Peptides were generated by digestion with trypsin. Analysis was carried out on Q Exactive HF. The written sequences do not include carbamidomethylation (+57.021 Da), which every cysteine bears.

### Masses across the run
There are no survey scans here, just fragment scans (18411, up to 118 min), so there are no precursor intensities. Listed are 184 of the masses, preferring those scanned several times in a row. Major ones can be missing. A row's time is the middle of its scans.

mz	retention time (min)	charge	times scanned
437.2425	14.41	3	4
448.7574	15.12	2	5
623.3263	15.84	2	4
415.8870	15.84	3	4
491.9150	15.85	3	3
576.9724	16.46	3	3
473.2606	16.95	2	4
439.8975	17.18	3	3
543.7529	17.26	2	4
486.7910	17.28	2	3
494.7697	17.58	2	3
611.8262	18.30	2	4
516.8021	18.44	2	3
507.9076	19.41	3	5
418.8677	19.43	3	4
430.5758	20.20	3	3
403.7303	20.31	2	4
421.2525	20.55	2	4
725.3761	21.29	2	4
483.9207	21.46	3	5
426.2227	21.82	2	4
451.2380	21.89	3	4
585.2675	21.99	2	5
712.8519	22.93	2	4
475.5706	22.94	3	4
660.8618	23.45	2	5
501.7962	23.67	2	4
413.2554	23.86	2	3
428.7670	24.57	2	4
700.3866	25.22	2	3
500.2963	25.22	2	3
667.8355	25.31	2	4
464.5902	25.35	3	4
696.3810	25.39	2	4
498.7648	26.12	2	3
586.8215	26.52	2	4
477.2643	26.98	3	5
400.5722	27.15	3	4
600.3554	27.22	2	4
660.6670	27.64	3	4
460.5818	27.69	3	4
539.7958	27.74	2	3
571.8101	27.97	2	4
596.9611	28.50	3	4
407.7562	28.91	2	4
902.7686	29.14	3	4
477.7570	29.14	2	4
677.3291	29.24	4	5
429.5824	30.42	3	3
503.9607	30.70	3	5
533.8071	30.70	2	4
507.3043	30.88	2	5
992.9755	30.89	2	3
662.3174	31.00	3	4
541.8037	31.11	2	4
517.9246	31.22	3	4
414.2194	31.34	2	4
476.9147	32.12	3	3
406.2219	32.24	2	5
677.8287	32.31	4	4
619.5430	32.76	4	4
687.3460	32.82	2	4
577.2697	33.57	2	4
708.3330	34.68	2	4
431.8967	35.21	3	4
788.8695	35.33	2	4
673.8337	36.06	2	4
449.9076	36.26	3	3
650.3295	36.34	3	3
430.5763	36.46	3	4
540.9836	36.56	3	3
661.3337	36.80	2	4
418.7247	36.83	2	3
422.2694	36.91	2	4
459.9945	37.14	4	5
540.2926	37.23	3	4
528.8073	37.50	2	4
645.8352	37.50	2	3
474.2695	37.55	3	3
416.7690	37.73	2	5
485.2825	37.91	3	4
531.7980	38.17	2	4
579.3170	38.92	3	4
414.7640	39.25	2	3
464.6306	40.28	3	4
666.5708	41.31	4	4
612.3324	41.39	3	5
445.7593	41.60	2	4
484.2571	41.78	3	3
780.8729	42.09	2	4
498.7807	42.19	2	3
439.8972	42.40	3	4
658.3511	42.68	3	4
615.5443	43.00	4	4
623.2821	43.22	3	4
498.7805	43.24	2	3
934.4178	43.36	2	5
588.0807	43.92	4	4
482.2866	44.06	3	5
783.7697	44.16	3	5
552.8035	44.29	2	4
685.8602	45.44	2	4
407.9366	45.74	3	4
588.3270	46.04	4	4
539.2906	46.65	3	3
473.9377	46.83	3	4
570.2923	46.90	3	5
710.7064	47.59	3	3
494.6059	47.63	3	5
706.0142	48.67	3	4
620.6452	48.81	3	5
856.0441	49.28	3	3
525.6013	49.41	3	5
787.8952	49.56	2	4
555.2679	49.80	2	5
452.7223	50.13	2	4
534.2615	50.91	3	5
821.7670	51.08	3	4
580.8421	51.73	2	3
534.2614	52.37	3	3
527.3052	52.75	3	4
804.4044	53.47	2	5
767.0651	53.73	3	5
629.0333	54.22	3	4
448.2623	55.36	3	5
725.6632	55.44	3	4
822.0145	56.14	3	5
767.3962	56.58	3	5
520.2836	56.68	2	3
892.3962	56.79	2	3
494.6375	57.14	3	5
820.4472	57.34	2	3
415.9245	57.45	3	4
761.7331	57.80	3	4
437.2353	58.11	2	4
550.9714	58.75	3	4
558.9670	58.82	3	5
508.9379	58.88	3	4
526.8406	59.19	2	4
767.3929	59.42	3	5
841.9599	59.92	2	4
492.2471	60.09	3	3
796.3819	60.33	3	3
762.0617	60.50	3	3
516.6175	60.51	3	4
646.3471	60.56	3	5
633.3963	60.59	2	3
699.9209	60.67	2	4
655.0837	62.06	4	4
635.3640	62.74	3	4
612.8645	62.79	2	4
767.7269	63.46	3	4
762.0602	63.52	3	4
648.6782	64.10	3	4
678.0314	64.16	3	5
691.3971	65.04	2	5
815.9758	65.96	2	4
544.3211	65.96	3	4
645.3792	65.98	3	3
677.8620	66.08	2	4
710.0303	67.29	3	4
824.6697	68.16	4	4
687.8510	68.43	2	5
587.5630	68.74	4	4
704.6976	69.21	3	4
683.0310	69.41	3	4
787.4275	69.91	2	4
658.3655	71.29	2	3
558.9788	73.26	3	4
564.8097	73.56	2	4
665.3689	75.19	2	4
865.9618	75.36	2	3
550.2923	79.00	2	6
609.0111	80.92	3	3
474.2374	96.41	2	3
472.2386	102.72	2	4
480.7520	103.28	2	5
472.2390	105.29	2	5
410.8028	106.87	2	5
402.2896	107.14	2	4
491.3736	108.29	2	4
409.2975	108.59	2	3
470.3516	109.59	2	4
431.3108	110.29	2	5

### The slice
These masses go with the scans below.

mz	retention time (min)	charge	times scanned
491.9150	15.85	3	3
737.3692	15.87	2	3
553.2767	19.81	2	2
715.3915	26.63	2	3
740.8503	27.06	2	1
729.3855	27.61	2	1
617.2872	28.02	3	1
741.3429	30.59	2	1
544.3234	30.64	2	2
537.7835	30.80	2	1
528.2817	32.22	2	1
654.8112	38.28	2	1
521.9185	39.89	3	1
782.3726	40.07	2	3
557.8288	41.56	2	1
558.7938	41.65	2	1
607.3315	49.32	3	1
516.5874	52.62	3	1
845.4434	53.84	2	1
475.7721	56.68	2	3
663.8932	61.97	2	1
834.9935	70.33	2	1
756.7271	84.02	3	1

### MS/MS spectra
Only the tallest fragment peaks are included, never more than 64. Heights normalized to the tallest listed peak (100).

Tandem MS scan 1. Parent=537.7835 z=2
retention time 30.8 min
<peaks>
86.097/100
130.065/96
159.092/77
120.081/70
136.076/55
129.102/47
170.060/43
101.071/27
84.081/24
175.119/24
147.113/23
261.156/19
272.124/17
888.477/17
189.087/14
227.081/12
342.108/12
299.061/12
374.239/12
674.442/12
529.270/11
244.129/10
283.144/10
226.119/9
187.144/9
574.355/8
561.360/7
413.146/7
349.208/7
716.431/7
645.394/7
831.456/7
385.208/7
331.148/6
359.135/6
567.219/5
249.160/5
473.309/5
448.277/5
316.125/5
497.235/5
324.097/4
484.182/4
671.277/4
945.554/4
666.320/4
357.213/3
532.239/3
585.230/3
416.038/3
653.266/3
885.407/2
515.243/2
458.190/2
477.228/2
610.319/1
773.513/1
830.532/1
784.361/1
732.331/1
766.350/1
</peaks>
What each peak is: 147.11: y_1 +K, 261.16: y_2 +N, 374.24: y_3 +L, 473.31: y_4 +V, 574.36: y_5 +T, 645.39: y_6 +A, 716.43: y_7 +A, 831.46: y_8 +D, 888.48: y_9 +G, 359.14: b_3 +WGD, 129.10: y_1-H2O, 244.13: y_2-NH3, 357.21: y_3-NH3, 529.27: parent-NH3 2+, 84.08: imm. K-NH3, 86.10: imm. L/I, 159.09: imm. W
Best match: WGDAATVLNK
Estimated confidence: high
Other candidates: none close

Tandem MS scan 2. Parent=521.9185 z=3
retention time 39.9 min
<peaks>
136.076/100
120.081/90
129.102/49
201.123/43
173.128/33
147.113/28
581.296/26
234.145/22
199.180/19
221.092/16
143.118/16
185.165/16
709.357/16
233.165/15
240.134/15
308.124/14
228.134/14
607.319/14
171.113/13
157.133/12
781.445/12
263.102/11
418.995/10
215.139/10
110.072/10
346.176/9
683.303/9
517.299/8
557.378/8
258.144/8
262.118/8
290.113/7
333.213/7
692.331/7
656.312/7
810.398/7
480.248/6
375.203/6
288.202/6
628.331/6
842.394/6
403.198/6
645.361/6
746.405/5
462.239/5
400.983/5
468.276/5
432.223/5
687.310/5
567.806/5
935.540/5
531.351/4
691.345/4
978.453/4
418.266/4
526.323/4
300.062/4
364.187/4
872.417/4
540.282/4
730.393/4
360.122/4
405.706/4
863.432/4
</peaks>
What each peak is: 147.11: y_1 +K, 234.15: y_2 +S, 333.21: y_3 +V, 480.25: y_4 +M(+15.99), 581.30: y_5 +T, 709.36: y_6 +Q, 810.40: y_7 +T, 405.71: y_7 2+, 221.09: b_2 +YG, 308.12: b_3 +S, 683.30: b_6 +LFD, 129.10: y_1-H2O, 462.24: y_4-H2O, 517.30: y_5-CH4SO, 645.36: y_6-CH4SO, 691.35: y_6-H2O, 692.33: y_6-NH3, 346.18: y_6-H2O 2+, 746.41: y_7-CH4SO, 863.43: y_8-H2O, 978.45: y_9-H2O, 290.11: b_3-H2O, 403.20: b_4-H2O, 173.13: int. SL-CO, 201.12: int. SL, 240.13: int. GSL-H2O, 258.14: int. GSL, 263.10: int. FD, 120.08: imm. F, 136.08: imm. Y
Best match: YGSLFDATQTM(+15.99)VSK
Estimated confidence: high
Other candidates: none close

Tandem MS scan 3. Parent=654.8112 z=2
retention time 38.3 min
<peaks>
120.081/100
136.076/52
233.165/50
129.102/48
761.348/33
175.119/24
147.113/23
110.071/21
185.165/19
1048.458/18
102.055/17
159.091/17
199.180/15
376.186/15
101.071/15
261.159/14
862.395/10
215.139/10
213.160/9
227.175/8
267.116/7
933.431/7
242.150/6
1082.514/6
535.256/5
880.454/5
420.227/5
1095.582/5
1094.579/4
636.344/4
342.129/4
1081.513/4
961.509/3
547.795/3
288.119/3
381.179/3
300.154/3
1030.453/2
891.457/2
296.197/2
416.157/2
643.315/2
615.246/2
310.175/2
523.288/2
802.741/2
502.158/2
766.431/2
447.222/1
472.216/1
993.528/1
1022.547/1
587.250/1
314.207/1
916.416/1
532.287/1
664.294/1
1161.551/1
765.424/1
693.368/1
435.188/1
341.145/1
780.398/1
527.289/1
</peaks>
What each peak is: 147.11: y_1 +K, 420.23: y_3 +CI, 535.26: y_4 +D, 664.29: y_5 +E, 761.35: y_6 +P, 381.18: y_6 2+, 862.40: y_7 +T, 933.43: y_8 +A, 1048.46: y_9 +D, 1161.55: y_10 +L, 261.16: b_2 +FL, 376.19: b_3 +D, 447.22: b_4 +A, 129.10: y_1-H2O, 1030.45: y_9-H2O, 233.17: a_2, 288.12: int. DAT, 300.15: int. LDA, 342.13: int. PED, 502.16: int. PEDC, 615.25: int. PEDCI, 102.06: imm. E, 120.08: imm. F
Best match: FLDATPEDCIK
Estimated confidence: high
Other candidates: none close

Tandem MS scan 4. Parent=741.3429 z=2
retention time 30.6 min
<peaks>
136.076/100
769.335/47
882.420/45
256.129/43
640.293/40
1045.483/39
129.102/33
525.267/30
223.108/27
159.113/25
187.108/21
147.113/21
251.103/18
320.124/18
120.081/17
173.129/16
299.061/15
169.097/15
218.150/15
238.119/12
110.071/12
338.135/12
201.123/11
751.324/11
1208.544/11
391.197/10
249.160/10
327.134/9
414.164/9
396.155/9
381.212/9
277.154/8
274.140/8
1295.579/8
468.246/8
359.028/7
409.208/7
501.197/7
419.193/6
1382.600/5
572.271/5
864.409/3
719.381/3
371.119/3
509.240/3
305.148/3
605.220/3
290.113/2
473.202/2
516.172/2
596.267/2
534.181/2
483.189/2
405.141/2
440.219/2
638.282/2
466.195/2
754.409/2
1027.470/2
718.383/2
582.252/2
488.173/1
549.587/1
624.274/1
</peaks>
What each peak is: 147.11: y_1 +K, 218.15: y_2 +A, 381.21: y_3 +Y, 468.25: y_4 +S, 525.27: y_5 +G, 640.29: y_6 +N(+0.98), 769.34: y_7 +E, 882.42: y_8 +I, 1045.48: y_9 +Y, 1208.54: y_10 +Y, 1295.58: y_11 +S, 1382.60: y_12 +S, 187.11: b_2 +VS, 274.14: b_3 +S, 129.10: y_1-H2O, 201.12: y_2-NH3, 751.32: y_7-H2O, 864.41: y_8-H2O, 1027.47: y_9-H2O, 596.27: y_10-NH3 2+, 169.10: b_2-H2O, 256.13: b_3-H2O, 419.19: b_4-H2O, 582.25: b_5-H2O, 159.11: a_2, 223.11: int. SY-CO, 249.16: int. YI-CO, 251.10: int. SY, 277.15: int. YI, 320.12: int. SSY-H2O, 327.13: int. YY, 338.14: int. SSY, 396.16: int. SYY-H2O, 414.16: int. SYY, 440.22: int. YYI, 501.20: int. SSYY, 136.08: imm. Y
Best match: VSSYYIEN(+0.98)GSYAK
Estimated confidence: high
Other candidates: none close

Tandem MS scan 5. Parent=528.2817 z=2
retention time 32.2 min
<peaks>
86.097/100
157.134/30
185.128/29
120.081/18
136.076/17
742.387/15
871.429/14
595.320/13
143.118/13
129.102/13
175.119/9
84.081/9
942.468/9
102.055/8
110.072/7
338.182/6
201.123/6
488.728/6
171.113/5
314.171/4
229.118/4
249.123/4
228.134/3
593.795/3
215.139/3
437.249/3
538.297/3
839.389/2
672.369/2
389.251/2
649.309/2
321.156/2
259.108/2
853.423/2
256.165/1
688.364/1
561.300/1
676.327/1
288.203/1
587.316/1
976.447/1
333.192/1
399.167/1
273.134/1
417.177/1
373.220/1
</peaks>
What each peak is: 175.12: y_1 +R, 338.18: y_2 +Y, 437.25: y_3 +V, 538.30: y_4 +T, 595.32: y_5 +G, 742.39: y_6 +F, 871.43: y_7 +E, 942.47: y_8 +A, 185.13: b_2 +IA, 314.17: b_3 +E, 321.16: y_2-NH3, 853.42: y_7-H2O, 157.13: a_2, 201.12: int. TV, 86.10: imm. L/I, 102.06: imm. E, 120.08: imm. F, 136.08: imm. Y
Best match: IAEFGTVYR
Estimated confidence: high
Other candidates: none close

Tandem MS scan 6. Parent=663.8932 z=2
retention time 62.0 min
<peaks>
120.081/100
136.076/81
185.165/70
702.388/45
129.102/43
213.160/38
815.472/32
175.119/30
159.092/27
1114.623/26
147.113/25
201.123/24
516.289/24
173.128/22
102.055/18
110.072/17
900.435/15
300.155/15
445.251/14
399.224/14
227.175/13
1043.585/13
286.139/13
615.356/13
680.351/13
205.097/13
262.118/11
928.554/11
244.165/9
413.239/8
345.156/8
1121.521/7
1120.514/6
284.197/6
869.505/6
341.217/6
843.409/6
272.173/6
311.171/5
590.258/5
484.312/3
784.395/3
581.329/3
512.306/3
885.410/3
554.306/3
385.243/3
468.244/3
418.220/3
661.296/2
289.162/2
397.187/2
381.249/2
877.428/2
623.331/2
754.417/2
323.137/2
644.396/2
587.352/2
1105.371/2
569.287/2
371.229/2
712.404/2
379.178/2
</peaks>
What each peak is: 175.12: y_1 +R, 289.16: y_2 +N, 445.25: y_4 +GV, 516.29: y_5 +A, 615.36: y_6 +V, 702.39: y_7 +S, 815.47: y_8 +L, 928.55: y_9 +L, 1043.59: y_10 +D, 1114.62: y_11 +A, 213.16: b_2 +LV, 284.20: b_3 +A, 399.22: b_4 +D, 512.31: b_5 +L, 185.17: a_2, 371.23: a_4, 484.31: a_5, 286.14: int. VAD, 300.16: int. ADL, 413.24: int. ADLL
Best match: LVADLLSVAGVNR
Estimated confidence: high
Other candidates: none close

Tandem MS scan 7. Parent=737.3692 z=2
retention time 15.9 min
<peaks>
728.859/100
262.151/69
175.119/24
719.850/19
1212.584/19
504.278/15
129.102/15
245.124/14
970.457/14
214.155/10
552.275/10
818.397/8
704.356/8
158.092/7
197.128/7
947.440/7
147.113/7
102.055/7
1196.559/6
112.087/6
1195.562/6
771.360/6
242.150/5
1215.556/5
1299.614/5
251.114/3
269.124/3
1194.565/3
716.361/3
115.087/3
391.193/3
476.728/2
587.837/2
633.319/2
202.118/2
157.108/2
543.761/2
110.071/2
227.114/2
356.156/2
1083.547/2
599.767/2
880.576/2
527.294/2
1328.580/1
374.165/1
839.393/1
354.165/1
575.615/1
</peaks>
What each peak is: 175.12: y_1 +R, 262.15: y_2 +S, 391.19: y_3 +E, 504.28: y_4 +L, 633.32: y_5 +E, 704.36: y_6 +A, 818.40: y_7 +N, 947.44: y_8 +E, 552.28: y_9 2+ +R, 242.15: b_2 +QL, 527.29: b_4 +ER, 970.46: b_8, 1083.55: b_9 +L, 1212.58: b_10 +E, 1299.61: b_11 +S, 157.11: y_1-H2O, 158.09: y_1-NH3, 245.12: y_2-NH3, 374.17: y_3-NH3, 543.76: y_9-NH3 2+, 1215.56: y_10-NH3, 354.17: b_3-NH3, 476.73: b_8-H2O 2+, 1194.57: b_10-H2O, 1195.56: b_10-NH3, 214.16: a_2, 728.86: parent-NH3 2+, 102.06: imm. E, 112.09: imm. R-NH3, 1196.56: b_10-NH3 iso1
Best match: QLERENAELESR
Estimated confidence: high
Other candidates: none close

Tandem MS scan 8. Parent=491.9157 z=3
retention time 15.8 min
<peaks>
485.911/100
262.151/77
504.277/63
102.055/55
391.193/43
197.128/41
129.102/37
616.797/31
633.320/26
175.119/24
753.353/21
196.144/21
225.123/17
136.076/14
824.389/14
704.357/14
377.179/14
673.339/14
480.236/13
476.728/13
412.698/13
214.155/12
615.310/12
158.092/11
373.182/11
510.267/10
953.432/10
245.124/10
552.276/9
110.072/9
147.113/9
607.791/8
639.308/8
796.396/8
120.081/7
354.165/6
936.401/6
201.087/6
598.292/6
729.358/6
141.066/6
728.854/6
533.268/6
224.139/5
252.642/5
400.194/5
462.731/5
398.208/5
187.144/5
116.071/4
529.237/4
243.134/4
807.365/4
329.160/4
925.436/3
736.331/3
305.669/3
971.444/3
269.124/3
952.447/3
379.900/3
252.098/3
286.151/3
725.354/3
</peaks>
Same neutral mass as scan 7, in a different charge state and at about the same time. Recurring here: that scan's y_1, y_2, y_3, y_4, y_5, y_6 and y_9 2+.
What each peak is: 175.12: y_1 +R, 262.15: y_2 +S, 391.19: y_3 +E, 504.28: y_4 +L, 252.64: y_4 2+, 633.32: y_5 +E, 704.36: y_6 +A, 552.28: y_9 2+ +REN, 616.80: y_10 2+ +E, 673.34: y_11 2+ +L, 158.09: y_1-NH3, 245.12: y_2-NH3, 373.18: y_3-H2O, 615.31: y_5-H2O, 607.79: y_10-H2O 2+, 224.14: b_2-H2O, 225.12: b_2-NH3, 354.17: b_3-NH3, 510.27: b_4-NH3, 639.31: b_5-NH3, 753.35: b_6-NH3, 377.18: b_6-NH3 2+, 824.39: b_7-NH3, 412.70: b_7-NH3 2+, 952.45: b_8-H2O, 953.43: b_8-NH3, 476.73: b_8-H2O 2+, 533.27: b_9-H2O 2+, 214.16: a_2, 485.91: parent-H2O 3+, 201.09: int. AE, 243.13: int. LE, 286.15: int. ER, 400.19: int. REN, 529.24: int. EREN, 102.06: imm. E
Best match: QLERENAELESR
Estimated confidence: high
Other candidates: none close

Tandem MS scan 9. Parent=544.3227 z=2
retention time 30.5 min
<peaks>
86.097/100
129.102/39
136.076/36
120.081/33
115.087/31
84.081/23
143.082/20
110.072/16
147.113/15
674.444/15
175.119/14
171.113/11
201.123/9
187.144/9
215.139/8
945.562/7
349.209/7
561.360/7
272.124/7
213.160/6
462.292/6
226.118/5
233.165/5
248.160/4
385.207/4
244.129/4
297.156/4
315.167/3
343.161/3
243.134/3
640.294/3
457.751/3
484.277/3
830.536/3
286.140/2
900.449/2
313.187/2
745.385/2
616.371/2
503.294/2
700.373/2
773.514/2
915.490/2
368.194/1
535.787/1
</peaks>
What each peak is: no ion series assigned
Best match: unknown

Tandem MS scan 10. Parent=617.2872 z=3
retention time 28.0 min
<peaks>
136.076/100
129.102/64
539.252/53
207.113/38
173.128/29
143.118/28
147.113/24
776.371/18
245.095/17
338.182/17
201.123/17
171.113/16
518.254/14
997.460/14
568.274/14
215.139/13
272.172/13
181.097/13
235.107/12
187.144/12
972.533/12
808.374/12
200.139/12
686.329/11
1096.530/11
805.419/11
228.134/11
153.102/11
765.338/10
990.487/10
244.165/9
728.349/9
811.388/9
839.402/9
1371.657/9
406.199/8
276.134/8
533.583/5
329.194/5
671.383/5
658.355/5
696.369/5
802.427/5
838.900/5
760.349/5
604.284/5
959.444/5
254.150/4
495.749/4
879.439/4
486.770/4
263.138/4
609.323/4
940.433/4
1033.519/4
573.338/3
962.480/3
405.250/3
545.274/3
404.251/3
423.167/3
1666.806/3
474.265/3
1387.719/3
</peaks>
What each peak is: 338.18: y_2 +YR, 568.27: y_4 +TE, 696.37: y_5 +K, 811.39: y_6 +D, 406.20: y_6 2+, 940.43: y_7 +E, 997.46: y_8 +G, 1096.53: y_9 +V, 1371.66: y_11 +FQ, 686.33: y_11 2+, 808.37: y_13 2+ +PM(+15.99), 539.25: y_13 3+, 235.11: b_2 +YA, 604.28: y_10-NH3 2+, 776.37: y_13-CH4SO 2+, 207.11: a_2, 423.17: int. M(+15.99)FQ, 136.08: imm. Y
Best match: YAPM(+15.99)FQVGEDKTEYR
Estimated confidence: high
Other candidates: none close

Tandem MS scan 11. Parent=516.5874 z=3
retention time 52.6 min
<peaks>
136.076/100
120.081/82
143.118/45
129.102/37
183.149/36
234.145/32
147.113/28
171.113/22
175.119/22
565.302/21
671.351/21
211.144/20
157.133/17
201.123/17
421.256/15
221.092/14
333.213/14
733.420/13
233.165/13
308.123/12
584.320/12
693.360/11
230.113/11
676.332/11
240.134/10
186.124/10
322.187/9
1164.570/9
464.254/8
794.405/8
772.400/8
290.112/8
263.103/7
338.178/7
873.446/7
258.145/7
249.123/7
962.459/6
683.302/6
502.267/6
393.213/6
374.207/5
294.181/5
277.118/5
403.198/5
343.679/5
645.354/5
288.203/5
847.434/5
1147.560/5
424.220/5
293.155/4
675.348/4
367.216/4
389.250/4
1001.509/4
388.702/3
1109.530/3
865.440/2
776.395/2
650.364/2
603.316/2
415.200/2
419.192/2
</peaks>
Against scan 2, the neutral mass is about 15.99 Da lighter. Recurring here: that scan's b_2, b_3, b_6, y_1, y_2 and y_3. Moved by the same mass: scan 2's y_4 to 464.25, y_5 to 565.30, y_6 to 693.36, y_7 to 794.41.
What each peak is: 147.11: y_1 +K, 234.15: y_2 +S, 333.21: y_3 +V, 464.25: y_4 +M, 565.30: y_5 +T, 693.36: y_6 +Q, 794.41: y_7 +T, 865.44: y_8 +A, 221.09: b_2 +YG, 308.12: b_3 +S, 683.30: b_6 +LFD, 129.10: y_1-H2O, 675.35: y_6-H2O, 676.33: y_6-NH3, 338.18: y_6-H2O 2+, 776.40: y_7-H2O, 388.70: y_7-H2O 2+, 847.43: y_8-H2O, 424.22: y_8-H2O 2+, 962.46: y_9-H2O, 1109.53: y_10-H2O, 290.11: b_3-H2O, 403.20: b_4-H2O, 201.12: int. SL, 230.11: int. TQ, 240.13: int. GSL-H2O, 258.15: int. GSL, 263.10: int. FD, 120.08: imm. F, 136.08: imm. Y
Best match: YGSLFDATQTMVSK
Estimated confidence: high
Other candidates: none close
Further peaks fit a co-eluting peptide: AVPIYQTTSYVFR (3+, m/z 515.61): 171.11: b_2, 175.12: y_1, 322.19: y_2, 421.26: y_3, 584.32: y_4, 671.35: y_5, 772.40: y_6, 873.45: y_7, 1001.51: y_8, 1164.57: y_9

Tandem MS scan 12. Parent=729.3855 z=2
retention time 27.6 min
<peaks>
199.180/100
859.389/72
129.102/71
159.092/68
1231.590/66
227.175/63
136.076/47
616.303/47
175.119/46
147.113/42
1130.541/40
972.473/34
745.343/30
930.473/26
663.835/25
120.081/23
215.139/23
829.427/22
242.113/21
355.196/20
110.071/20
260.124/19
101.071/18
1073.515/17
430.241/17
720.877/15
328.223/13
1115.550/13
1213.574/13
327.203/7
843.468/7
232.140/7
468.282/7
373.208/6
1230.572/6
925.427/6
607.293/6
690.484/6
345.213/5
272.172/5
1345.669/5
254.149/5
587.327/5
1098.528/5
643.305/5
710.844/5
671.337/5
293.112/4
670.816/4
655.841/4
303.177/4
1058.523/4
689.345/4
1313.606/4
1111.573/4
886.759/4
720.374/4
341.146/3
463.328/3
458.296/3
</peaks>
What each peak is: 175.12: y_1 +R, 272.17: y_2 +P, 430.24: y_4 +TG, 616.30: y_6 +GE, 745.34: y_7 +E, 859.39: y_8 +N, 972.47: y_9 +L, 1073.52: y_10 +T, 1130.54: y_11 +G, 1231.59: y_12 +T, 227.18: b_2 +IL, 328.22: b_3 +T, 1213.57: y_12-H2O, 607.29: y_12-H2O 2+, 663.84: y_13-H2O 2+, 468.28: b_5-H2O, 199.18: a_2, 720.37: parent-H2O 2+, 215.14: int. LT, 242.11: int. TGT-H2O, 260.12: int. TGT, 373.21: int. LTGT
Best match: ILTGTLNEGETGPR
Estimated confidence: high
Other candidates: none close

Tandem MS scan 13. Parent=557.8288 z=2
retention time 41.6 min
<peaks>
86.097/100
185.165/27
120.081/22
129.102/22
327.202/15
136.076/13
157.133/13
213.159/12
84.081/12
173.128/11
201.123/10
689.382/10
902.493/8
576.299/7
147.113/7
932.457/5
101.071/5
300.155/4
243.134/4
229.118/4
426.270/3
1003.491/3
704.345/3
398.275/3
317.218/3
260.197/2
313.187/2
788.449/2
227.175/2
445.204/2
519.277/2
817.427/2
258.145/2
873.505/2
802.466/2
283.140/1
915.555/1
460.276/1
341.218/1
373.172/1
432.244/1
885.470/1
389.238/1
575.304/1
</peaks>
What each peak is: 260.20: y_2 +KL, 317.22: y_3 +G, 432.24: y_4 +D, 519.28: y_5 +S, 576.30: y_6 +G, 689.38: y_7 +L, 788.45: y_8 +V, 902.49: y_9 +N, 213.16: b_2 +IV, 327.20: b_3 +N, 426.27: b_4 +V, 885.47: y_9-NH3, 185.17: a_2, 398.28: a_4, 258.15: int. LGS, 313.19: int. VNV, 373.17: int. LGSD, 84.08: imm. K-NH3, 86.10: imm. L/I
Best match: IVNVLGSDGKL
Estimated confidence: high
Other candidates: none close

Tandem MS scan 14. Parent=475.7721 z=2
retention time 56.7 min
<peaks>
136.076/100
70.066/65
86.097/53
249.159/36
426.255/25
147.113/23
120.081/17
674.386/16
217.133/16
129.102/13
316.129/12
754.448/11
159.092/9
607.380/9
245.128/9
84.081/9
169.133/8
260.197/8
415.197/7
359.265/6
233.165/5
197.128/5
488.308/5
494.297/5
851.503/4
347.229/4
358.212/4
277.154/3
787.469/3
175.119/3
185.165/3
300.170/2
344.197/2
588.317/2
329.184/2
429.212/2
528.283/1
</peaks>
What each peak is: 147.11: y_1 +K, 260.20: y_2 +L, 359.27: y_3 +V, 488.31: y_4 +E, 674.39: y_5 +W, 787.47: y_6 +L, 277.15: b_2 +YL, 129.10: y_1-H2O, 329.18: y_5-NH3 2+, 249.16: a_2, 300.17: int. LW, 316.13: int. WE, 415.20: int. WEV, 429.21: int. LWE, 528.28: int. LWEV, 84.08: imm. K-NH3, 86.10: imm. L/I, 136.08: imm. Y, 159.09: imm. W
Best match: YLWEVLK
Estimated confidence: fairly high
Other candidates: none close

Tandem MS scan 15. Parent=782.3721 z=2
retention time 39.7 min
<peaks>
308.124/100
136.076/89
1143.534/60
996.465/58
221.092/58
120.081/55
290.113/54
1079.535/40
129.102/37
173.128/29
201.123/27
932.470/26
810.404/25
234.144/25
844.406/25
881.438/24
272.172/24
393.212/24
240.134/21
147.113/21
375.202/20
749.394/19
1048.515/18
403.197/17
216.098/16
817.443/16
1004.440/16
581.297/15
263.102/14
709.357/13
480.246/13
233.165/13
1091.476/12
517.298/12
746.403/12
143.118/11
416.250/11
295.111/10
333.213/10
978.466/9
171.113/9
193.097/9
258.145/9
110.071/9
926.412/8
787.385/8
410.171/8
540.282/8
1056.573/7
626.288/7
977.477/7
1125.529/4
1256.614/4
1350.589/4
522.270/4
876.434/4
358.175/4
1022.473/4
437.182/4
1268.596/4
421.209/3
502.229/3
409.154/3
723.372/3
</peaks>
Same neutral mass as scan 2, at another charge and at about the same time. Shared peaks include that scan's b_3, y_1, y_2, y_3, y_4, y_5, y_6 and y_7.
What each peak is: 147.11: y_1 +K, 234.14: y_2 +S, 333.21: y_3 +V, 480.25: y_4 +M(+15.99), 581.30: y_5 +T, 709.36: y_6 +Q, 810.40: y_7 +T, 881.44: y_8 +A, 996.47: y_9 +D, 1143.53: y_10 +F, 1256.61: y_11 +L, 221.09: b_2 +YG, 308.12: b_3 +S, 421.21: b_4 +L, 129.10: y_1-H2O, 416.25: y_4-CH4SO, 517.30: y_5-CH4SO, 746.40: y_7-CH4SO, 817.44: y_8-CH4SO, 932.47: y_9-CH4SO, 1079.54: y_10-CH4SO, 1125.53: y_10-H2O, 290.11: b_3-H2O, 403.20: b_4-H2O, 193.10: a_2, 393.21: a_4, 173.13: int. SL-CO, 201.12: int. SL, 240.13: int. GSL-H2O, 258.15: int. GSL, 263.10: int. FD, 120.08: imm. F, 136.08: imm. Y
Best match: YGSLFDATQTM(+15.99)VSK
Estimated confidence: high
Other candidates: none close

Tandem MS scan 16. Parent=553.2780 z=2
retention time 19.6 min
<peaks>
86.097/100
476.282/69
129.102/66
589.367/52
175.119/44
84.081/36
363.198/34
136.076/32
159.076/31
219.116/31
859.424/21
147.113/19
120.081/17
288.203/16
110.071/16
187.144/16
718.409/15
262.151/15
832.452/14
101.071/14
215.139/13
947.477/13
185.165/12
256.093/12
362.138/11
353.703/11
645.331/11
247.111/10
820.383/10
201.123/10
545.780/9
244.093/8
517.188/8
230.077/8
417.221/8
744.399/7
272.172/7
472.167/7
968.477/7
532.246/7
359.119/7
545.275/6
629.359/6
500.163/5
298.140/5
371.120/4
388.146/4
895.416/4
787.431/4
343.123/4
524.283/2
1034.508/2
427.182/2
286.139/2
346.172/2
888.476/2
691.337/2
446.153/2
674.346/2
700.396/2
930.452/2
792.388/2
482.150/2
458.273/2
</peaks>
What each peak is: 175.12: y_1 +R, 262.15: y_2 +S, 363.20: y_3 +T, 476.28: y_4 +L, 589.37: y_5 +I, 718.41: y_6 +E, 832.45: y_7 +N, 947.48: y_8 +D, 1034.51: y_9 +S, 159.08: b_2 +AS, 388.15: b_4 +DN, 517.19: b_5 +E, 346.17: y_3-NH3, 458.27: y_4-H2O, 700.40: y_6-H2O, 930.45: y_8-NH3, 256.09: b_3-H2O, 371.12: b_4-NH3, 500.16: b_5-NH3, 187.14: int. LT-CO, 215.14: int. LT, 230.08: int. DN, 244.09: int. NE, 359.12: int. DNE, 446.15: int. SDNE, 86.10: imm. L/I
Best match: ASDNEILTSR
Estimated confidence: high
Other candidates: none close

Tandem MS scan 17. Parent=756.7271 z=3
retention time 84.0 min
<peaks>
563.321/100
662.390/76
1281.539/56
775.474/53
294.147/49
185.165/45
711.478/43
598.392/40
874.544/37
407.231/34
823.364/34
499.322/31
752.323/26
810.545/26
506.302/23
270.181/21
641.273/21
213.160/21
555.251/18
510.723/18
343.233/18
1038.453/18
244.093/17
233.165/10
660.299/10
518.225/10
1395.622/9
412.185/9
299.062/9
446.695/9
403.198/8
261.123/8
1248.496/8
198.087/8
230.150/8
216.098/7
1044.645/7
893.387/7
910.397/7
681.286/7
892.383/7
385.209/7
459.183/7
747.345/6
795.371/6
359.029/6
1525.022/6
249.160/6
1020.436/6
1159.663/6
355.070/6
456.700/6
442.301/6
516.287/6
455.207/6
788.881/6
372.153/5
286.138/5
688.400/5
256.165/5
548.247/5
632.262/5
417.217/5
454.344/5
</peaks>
What each peak is: 294.15: y_2 +M(+15.99)K, 407.23: y_3 +L, 506.30: y_4 +V, 563.32: y_5 +G, 662.39: y_6 +V, 775.47: y_7 +I, 874.54: y_8 +V, 1044.65: y_10 +GL, 1159.66: y_11 +D, 261.12: b_2 +YP, 681.29: b_6, 752.32: b_7 +A, 823.36: b_8 +A, 910.40: b_9 +S, 1038.45: b_10 +Q, 1281.54: b_13 +ADG, 230.15: y_2-CH4SO, 343.23: y_3-CH4SO, 442.30: y_4-CH4SO, 499.32: y_5-CH4SO, 598.39: y_6-CH4SO, 711.48: y_7-CH4SO, 810.55: y_8-CH4SO, 548.25: b_5-H2O, 892.38: b_9-H2O, 1020.44: b_10-H2O, 795.37: a_8, 185.17: int. LV-CO, 198.09: int. SQ-H2O, 213.16: int. LV, 216.10: int. SQ, 244.09: int. ADG, 256.17: int. VGV, 270.18: int. GLV, 286.14: int. DGL, 372.15: int. QADG, 385.21: int. DGLV, 403.20: int. PSFA, 417.22: int. GVLM(+15.99), 518.23: int. PSFAD, 893.39: b_9-H2O iso1
Best match: YPSFADAASQADGLVIVGVLM(+15.99)K
Estimated confidence: high
Other candidates: none close

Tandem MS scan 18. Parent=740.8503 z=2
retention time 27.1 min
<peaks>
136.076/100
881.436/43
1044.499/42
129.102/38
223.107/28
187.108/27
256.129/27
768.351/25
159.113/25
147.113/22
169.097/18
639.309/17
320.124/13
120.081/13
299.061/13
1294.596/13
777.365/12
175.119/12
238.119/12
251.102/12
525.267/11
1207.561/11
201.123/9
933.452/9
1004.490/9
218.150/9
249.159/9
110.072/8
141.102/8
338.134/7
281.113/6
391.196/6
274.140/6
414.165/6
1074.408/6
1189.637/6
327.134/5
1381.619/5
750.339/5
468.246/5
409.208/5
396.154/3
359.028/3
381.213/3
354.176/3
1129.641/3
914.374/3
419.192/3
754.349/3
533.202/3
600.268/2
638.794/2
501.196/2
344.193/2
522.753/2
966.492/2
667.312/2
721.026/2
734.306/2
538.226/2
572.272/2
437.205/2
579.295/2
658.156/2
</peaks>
Compared with scan 4, the neutral mass is about 0.99 Da lighter. Recurring here: that scan's b_2, b_3, y_1, y_2, y_3, y_4 and y_5. Shifted by that mass: scan 4's y_6 to 639.31, y_7 to 768.35, y_8 to 881.44, y_9 to 1044.50, y_10 to 1207.56.
What each peak is: 147.11: y_1 +K, 218.15: y_2 +A, 381.21: y_3 +Y, 468.25: y_4 +S, 525.27: y_5 +G, 639.31: y_6 +N, 768.35: y_7 +E, 881.44: y_8 +I, 1044.50: y_9 +Y, 522.75: y_9 2+, 1207.56: y_10 +Y, 1294.60: y_11 +S, 1381.62: y_12 +S, 187.11: b_2 +VS, 274.14: b_3 +S, 437.21: b_4 +Y, 600.27: b_5 +Y, 129.10: y_1-H2O, 201.12: y_2-NH3, 750.34: y_7-H2O, 638.79: y_11-H2O 2+, 169.10: b_2-H2O, 256.13: b_3-H2O, 419.19: b_4-H2O, 159.11: a_2, 409.21: a_4, 572.27: a_5, 223.11: int. SY-CO, 251.10: int. SY, 320.12: int. SSY-H2O, 327.13: int. YY, 338.13: int. SSY, 396.15: int. SYY-H2O, 414.17: int. SYY, 501.20: int. SSYY, 136.08: imm. Y
Best match: VSSYYIENGSYAK
Estimated confidence: high
Other candidates: none close

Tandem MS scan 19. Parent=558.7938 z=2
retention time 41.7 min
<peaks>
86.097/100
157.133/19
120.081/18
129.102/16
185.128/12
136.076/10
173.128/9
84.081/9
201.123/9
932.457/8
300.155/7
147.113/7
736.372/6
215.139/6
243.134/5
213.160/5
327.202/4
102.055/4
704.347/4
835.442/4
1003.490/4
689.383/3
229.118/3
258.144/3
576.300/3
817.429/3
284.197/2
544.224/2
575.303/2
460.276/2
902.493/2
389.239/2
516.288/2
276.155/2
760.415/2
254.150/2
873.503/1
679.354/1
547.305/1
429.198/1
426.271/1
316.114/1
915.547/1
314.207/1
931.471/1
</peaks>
What each peak is: 147.11: y_1 +K, 276.16: y_2 +Q(+0.98), 389.24: y_3 +L, 460.28: y_4 +A, 575.30: y_5 +D, 704.35: y_6 +E, 817.43: y_7 +L, 932.46: y_8 +D, 1003.49: y_9 +A, 185.13: b_2 +LA, 300.16: b_3 +D, 129.10: y_1-H2O, 258.14: y_2-H2O, 157.13: a_2, 201.12: int. DL-CO, 215.14: int. LE-CO, 229.12: int. DL, 243.13: int. LE, 316.11: int. EDA, 429.20: int. ADLE, 84.08: imm. K-NH3, 86.10: imm. L/I, 102.06: imm. E
Best match: LADLEDALQ(+0.98)K
Estimated confidence: high
Other candidates: none close

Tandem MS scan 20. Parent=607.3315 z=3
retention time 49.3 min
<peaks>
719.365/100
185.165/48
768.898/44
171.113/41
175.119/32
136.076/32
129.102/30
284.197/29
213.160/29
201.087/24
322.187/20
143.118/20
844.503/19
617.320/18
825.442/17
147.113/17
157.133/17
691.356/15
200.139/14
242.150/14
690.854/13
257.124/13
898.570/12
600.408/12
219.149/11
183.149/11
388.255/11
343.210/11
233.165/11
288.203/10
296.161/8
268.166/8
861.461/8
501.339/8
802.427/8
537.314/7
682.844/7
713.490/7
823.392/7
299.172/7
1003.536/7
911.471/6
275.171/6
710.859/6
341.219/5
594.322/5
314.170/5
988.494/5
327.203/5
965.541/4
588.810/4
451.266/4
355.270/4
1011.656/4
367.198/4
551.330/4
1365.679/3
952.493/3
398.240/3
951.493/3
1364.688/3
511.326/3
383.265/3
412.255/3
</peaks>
What each peak is: 175.12: y_1 +R, 343.21: y_3 +PA, 588.81: y_10 2+, 617.32: y_11 2+ +G, 690.85: y_12 2+ +F, 719.37: y_13 2+ +G, 768.90: y_14 2+ +V, 825.44: y_15 2+ +L, 171.11: b_2 +VA, 284.20: b_3 +L, 383.27: b_4 +V, 911.47: y_8-NH3, 143.12: a_2, 355.27: a_4, 341.22: int. ALVG, 691.36: y_12 2+ iso1
Best match: VALVGFGTFSVNERPAR
Estimated confidence: high
Other candidates: none close

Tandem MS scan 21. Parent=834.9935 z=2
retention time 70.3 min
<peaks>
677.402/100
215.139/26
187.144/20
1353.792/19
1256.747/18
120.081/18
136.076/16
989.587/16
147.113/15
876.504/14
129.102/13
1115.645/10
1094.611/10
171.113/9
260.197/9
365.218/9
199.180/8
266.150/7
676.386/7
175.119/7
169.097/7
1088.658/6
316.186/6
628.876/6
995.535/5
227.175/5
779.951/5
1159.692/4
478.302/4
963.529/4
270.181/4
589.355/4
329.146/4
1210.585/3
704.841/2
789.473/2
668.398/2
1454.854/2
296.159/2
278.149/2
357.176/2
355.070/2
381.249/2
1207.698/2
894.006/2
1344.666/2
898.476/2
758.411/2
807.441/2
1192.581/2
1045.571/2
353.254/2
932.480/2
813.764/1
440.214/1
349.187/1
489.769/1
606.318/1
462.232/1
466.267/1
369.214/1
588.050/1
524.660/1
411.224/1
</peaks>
What each peak is: 147.11: y_1 +K, 260.20: y_2 +I, 589.36: y_5 +TEV, 676.39: y_6 +S, 789.47: y_7 +L, 876.50: y_8 +S, 989.59: y_9 +L, 1088.66: y_10 +V, 1159.69: y_11 +A, 1256.75: y_12 +P, 628.88: y_12 2+, 1353.79: y_13 +P, 677.40: y_13 2+, 1454.85: y_14 +T, 215.14: b_2 +TL, 316.19: b_3 +T, 129.10: y_1-H2O, 668.40: y_13-H2O 2+, 187.14: a_2, 169.10: int. PA, 171.11: int. AV, 266.15: int. PPA, 278.15: int. TPP-H2O, 296.16: int. TPP, 365.22: int. PPAV, 381.25: int. PAVL, 478.30: int. PPAVL
Best match: TLTPPAVLSLSTEVIK
Estimated confidence: high
Other candidates: none close

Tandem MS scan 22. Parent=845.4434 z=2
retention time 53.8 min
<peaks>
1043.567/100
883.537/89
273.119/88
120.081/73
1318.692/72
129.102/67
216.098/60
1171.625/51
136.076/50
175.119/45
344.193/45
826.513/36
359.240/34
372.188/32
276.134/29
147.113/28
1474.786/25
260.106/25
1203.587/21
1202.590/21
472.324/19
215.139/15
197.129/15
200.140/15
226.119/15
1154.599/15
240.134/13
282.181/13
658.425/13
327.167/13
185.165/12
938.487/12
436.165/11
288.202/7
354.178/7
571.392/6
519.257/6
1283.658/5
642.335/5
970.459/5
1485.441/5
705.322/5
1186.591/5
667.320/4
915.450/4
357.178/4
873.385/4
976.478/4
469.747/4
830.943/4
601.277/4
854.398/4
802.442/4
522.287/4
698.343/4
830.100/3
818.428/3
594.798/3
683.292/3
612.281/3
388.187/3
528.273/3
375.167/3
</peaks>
What each peak is: 175.12: y_1 +R, 288.20: y_2 +I, 359.24: y_3 +A, 472.32: y_4 +I, 571.39: y_5 +V, 658.43: y_6 +S, 826.51: y_8 +PA, 883.54: y_9 +G, 1043.57: y_10 +C, 522.29: y_10 2+, 1171.63: y_11 +Q, 1318.69: y_12 +F, 1474.79: y_14 +GV, 216.10: b_2 +SQ, 273.12: b_3 +G, 372.19: b_4 +V, 519.26: b_5 +F, 1154.60: y_11-NH3, 354.18: b_4-H2O, 344.19: a_4, 226.12: int. GPA, 276.13: int. FQ, 436.17: int. FQC, 120.08: imm. F
Best match: SQGVFQCGPASVIAIR
Estimated confidence: high
Other candidates: none close

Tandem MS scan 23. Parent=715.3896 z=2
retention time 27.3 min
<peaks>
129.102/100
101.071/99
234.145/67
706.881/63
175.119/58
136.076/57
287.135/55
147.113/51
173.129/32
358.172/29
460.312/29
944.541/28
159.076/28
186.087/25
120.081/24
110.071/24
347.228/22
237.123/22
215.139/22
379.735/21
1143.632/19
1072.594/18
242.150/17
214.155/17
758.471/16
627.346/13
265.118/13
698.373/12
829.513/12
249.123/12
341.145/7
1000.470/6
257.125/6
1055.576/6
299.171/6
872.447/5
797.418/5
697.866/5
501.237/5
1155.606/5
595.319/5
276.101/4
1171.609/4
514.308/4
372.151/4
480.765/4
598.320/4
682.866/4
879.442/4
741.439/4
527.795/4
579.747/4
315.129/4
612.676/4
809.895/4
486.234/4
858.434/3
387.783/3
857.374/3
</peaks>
What each peak is: 147.11: y_1 +K, 234.15: y_2 +S, 347.23: y_3 +I, 460.31: y_4 +L, 758.47: y_7 +NAI, 829.51: y_8 +A, 944.54: y_9 +D, 1072.59: y_10 +Q, 1143.63: y_11 +A, 159.08: b_2 +TG, 287.14: b_3 +Q, 358.17: b_4 +A, 486.23: b_5 +Q, 857.37: b_9, 129.10: y_1-H2O, 1055.58: y_10-NH3, 527.80: y_10-H2O 2+, 627.35: y_12-H2O 2+, 341.15: b_4-NH3, 186.09: int. GQ, 257.13: int. GQA, 299.17: int. NAI, 315.13: int. AQD, 372.15: int. DANA, 101.07: imm. Q
Best match: TGQAQDANAILISK
Estimated confidence: high
Other candidates: none close

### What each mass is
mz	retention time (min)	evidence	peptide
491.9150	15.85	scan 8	QLERENAELESR
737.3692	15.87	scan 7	QLERENAELESR
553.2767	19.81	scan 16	ASDNEILTSR
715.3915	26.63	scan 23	TGQAQDANAILISK
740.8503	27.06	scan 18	VSSYYIENGSYAK
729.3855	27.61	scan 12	ILTGTLNEGETGPR
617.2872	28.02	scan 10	YAPM(+15.99)FQVGEDKTEYR
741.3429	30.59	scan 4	VSSYYIEN(+0.98)GSYAK
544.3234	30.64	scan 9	unassigned
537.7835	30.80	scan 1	WGDAATVLNK
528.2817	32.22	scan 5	IAEFGTVYR
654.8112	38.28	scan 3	FLDATPEDCIK
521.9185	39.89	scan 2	YGSLFDATQTM(+15.99)VSK
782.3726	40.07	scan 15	YGSLFDATQTM(+15.99)VSK
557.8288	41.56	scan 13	IVNVLGSDGKL
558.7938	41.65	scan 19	LADLEDALQ(+0.98)K
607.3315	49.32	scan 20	VALVGFGTFSVNERPAR
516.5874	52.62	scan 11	YGSLFDATQTMVSK
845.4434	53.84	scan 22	SQGVFQCGPASVIAIR
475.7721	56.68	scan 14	YLWEVLK
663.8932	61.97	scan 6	LVADLLSVAGVNR
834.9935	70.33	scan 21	TLTPPAVLSLSTEVIK
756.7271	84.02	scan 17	YPSFADAASQADGLVIVGVLM(+15.99)K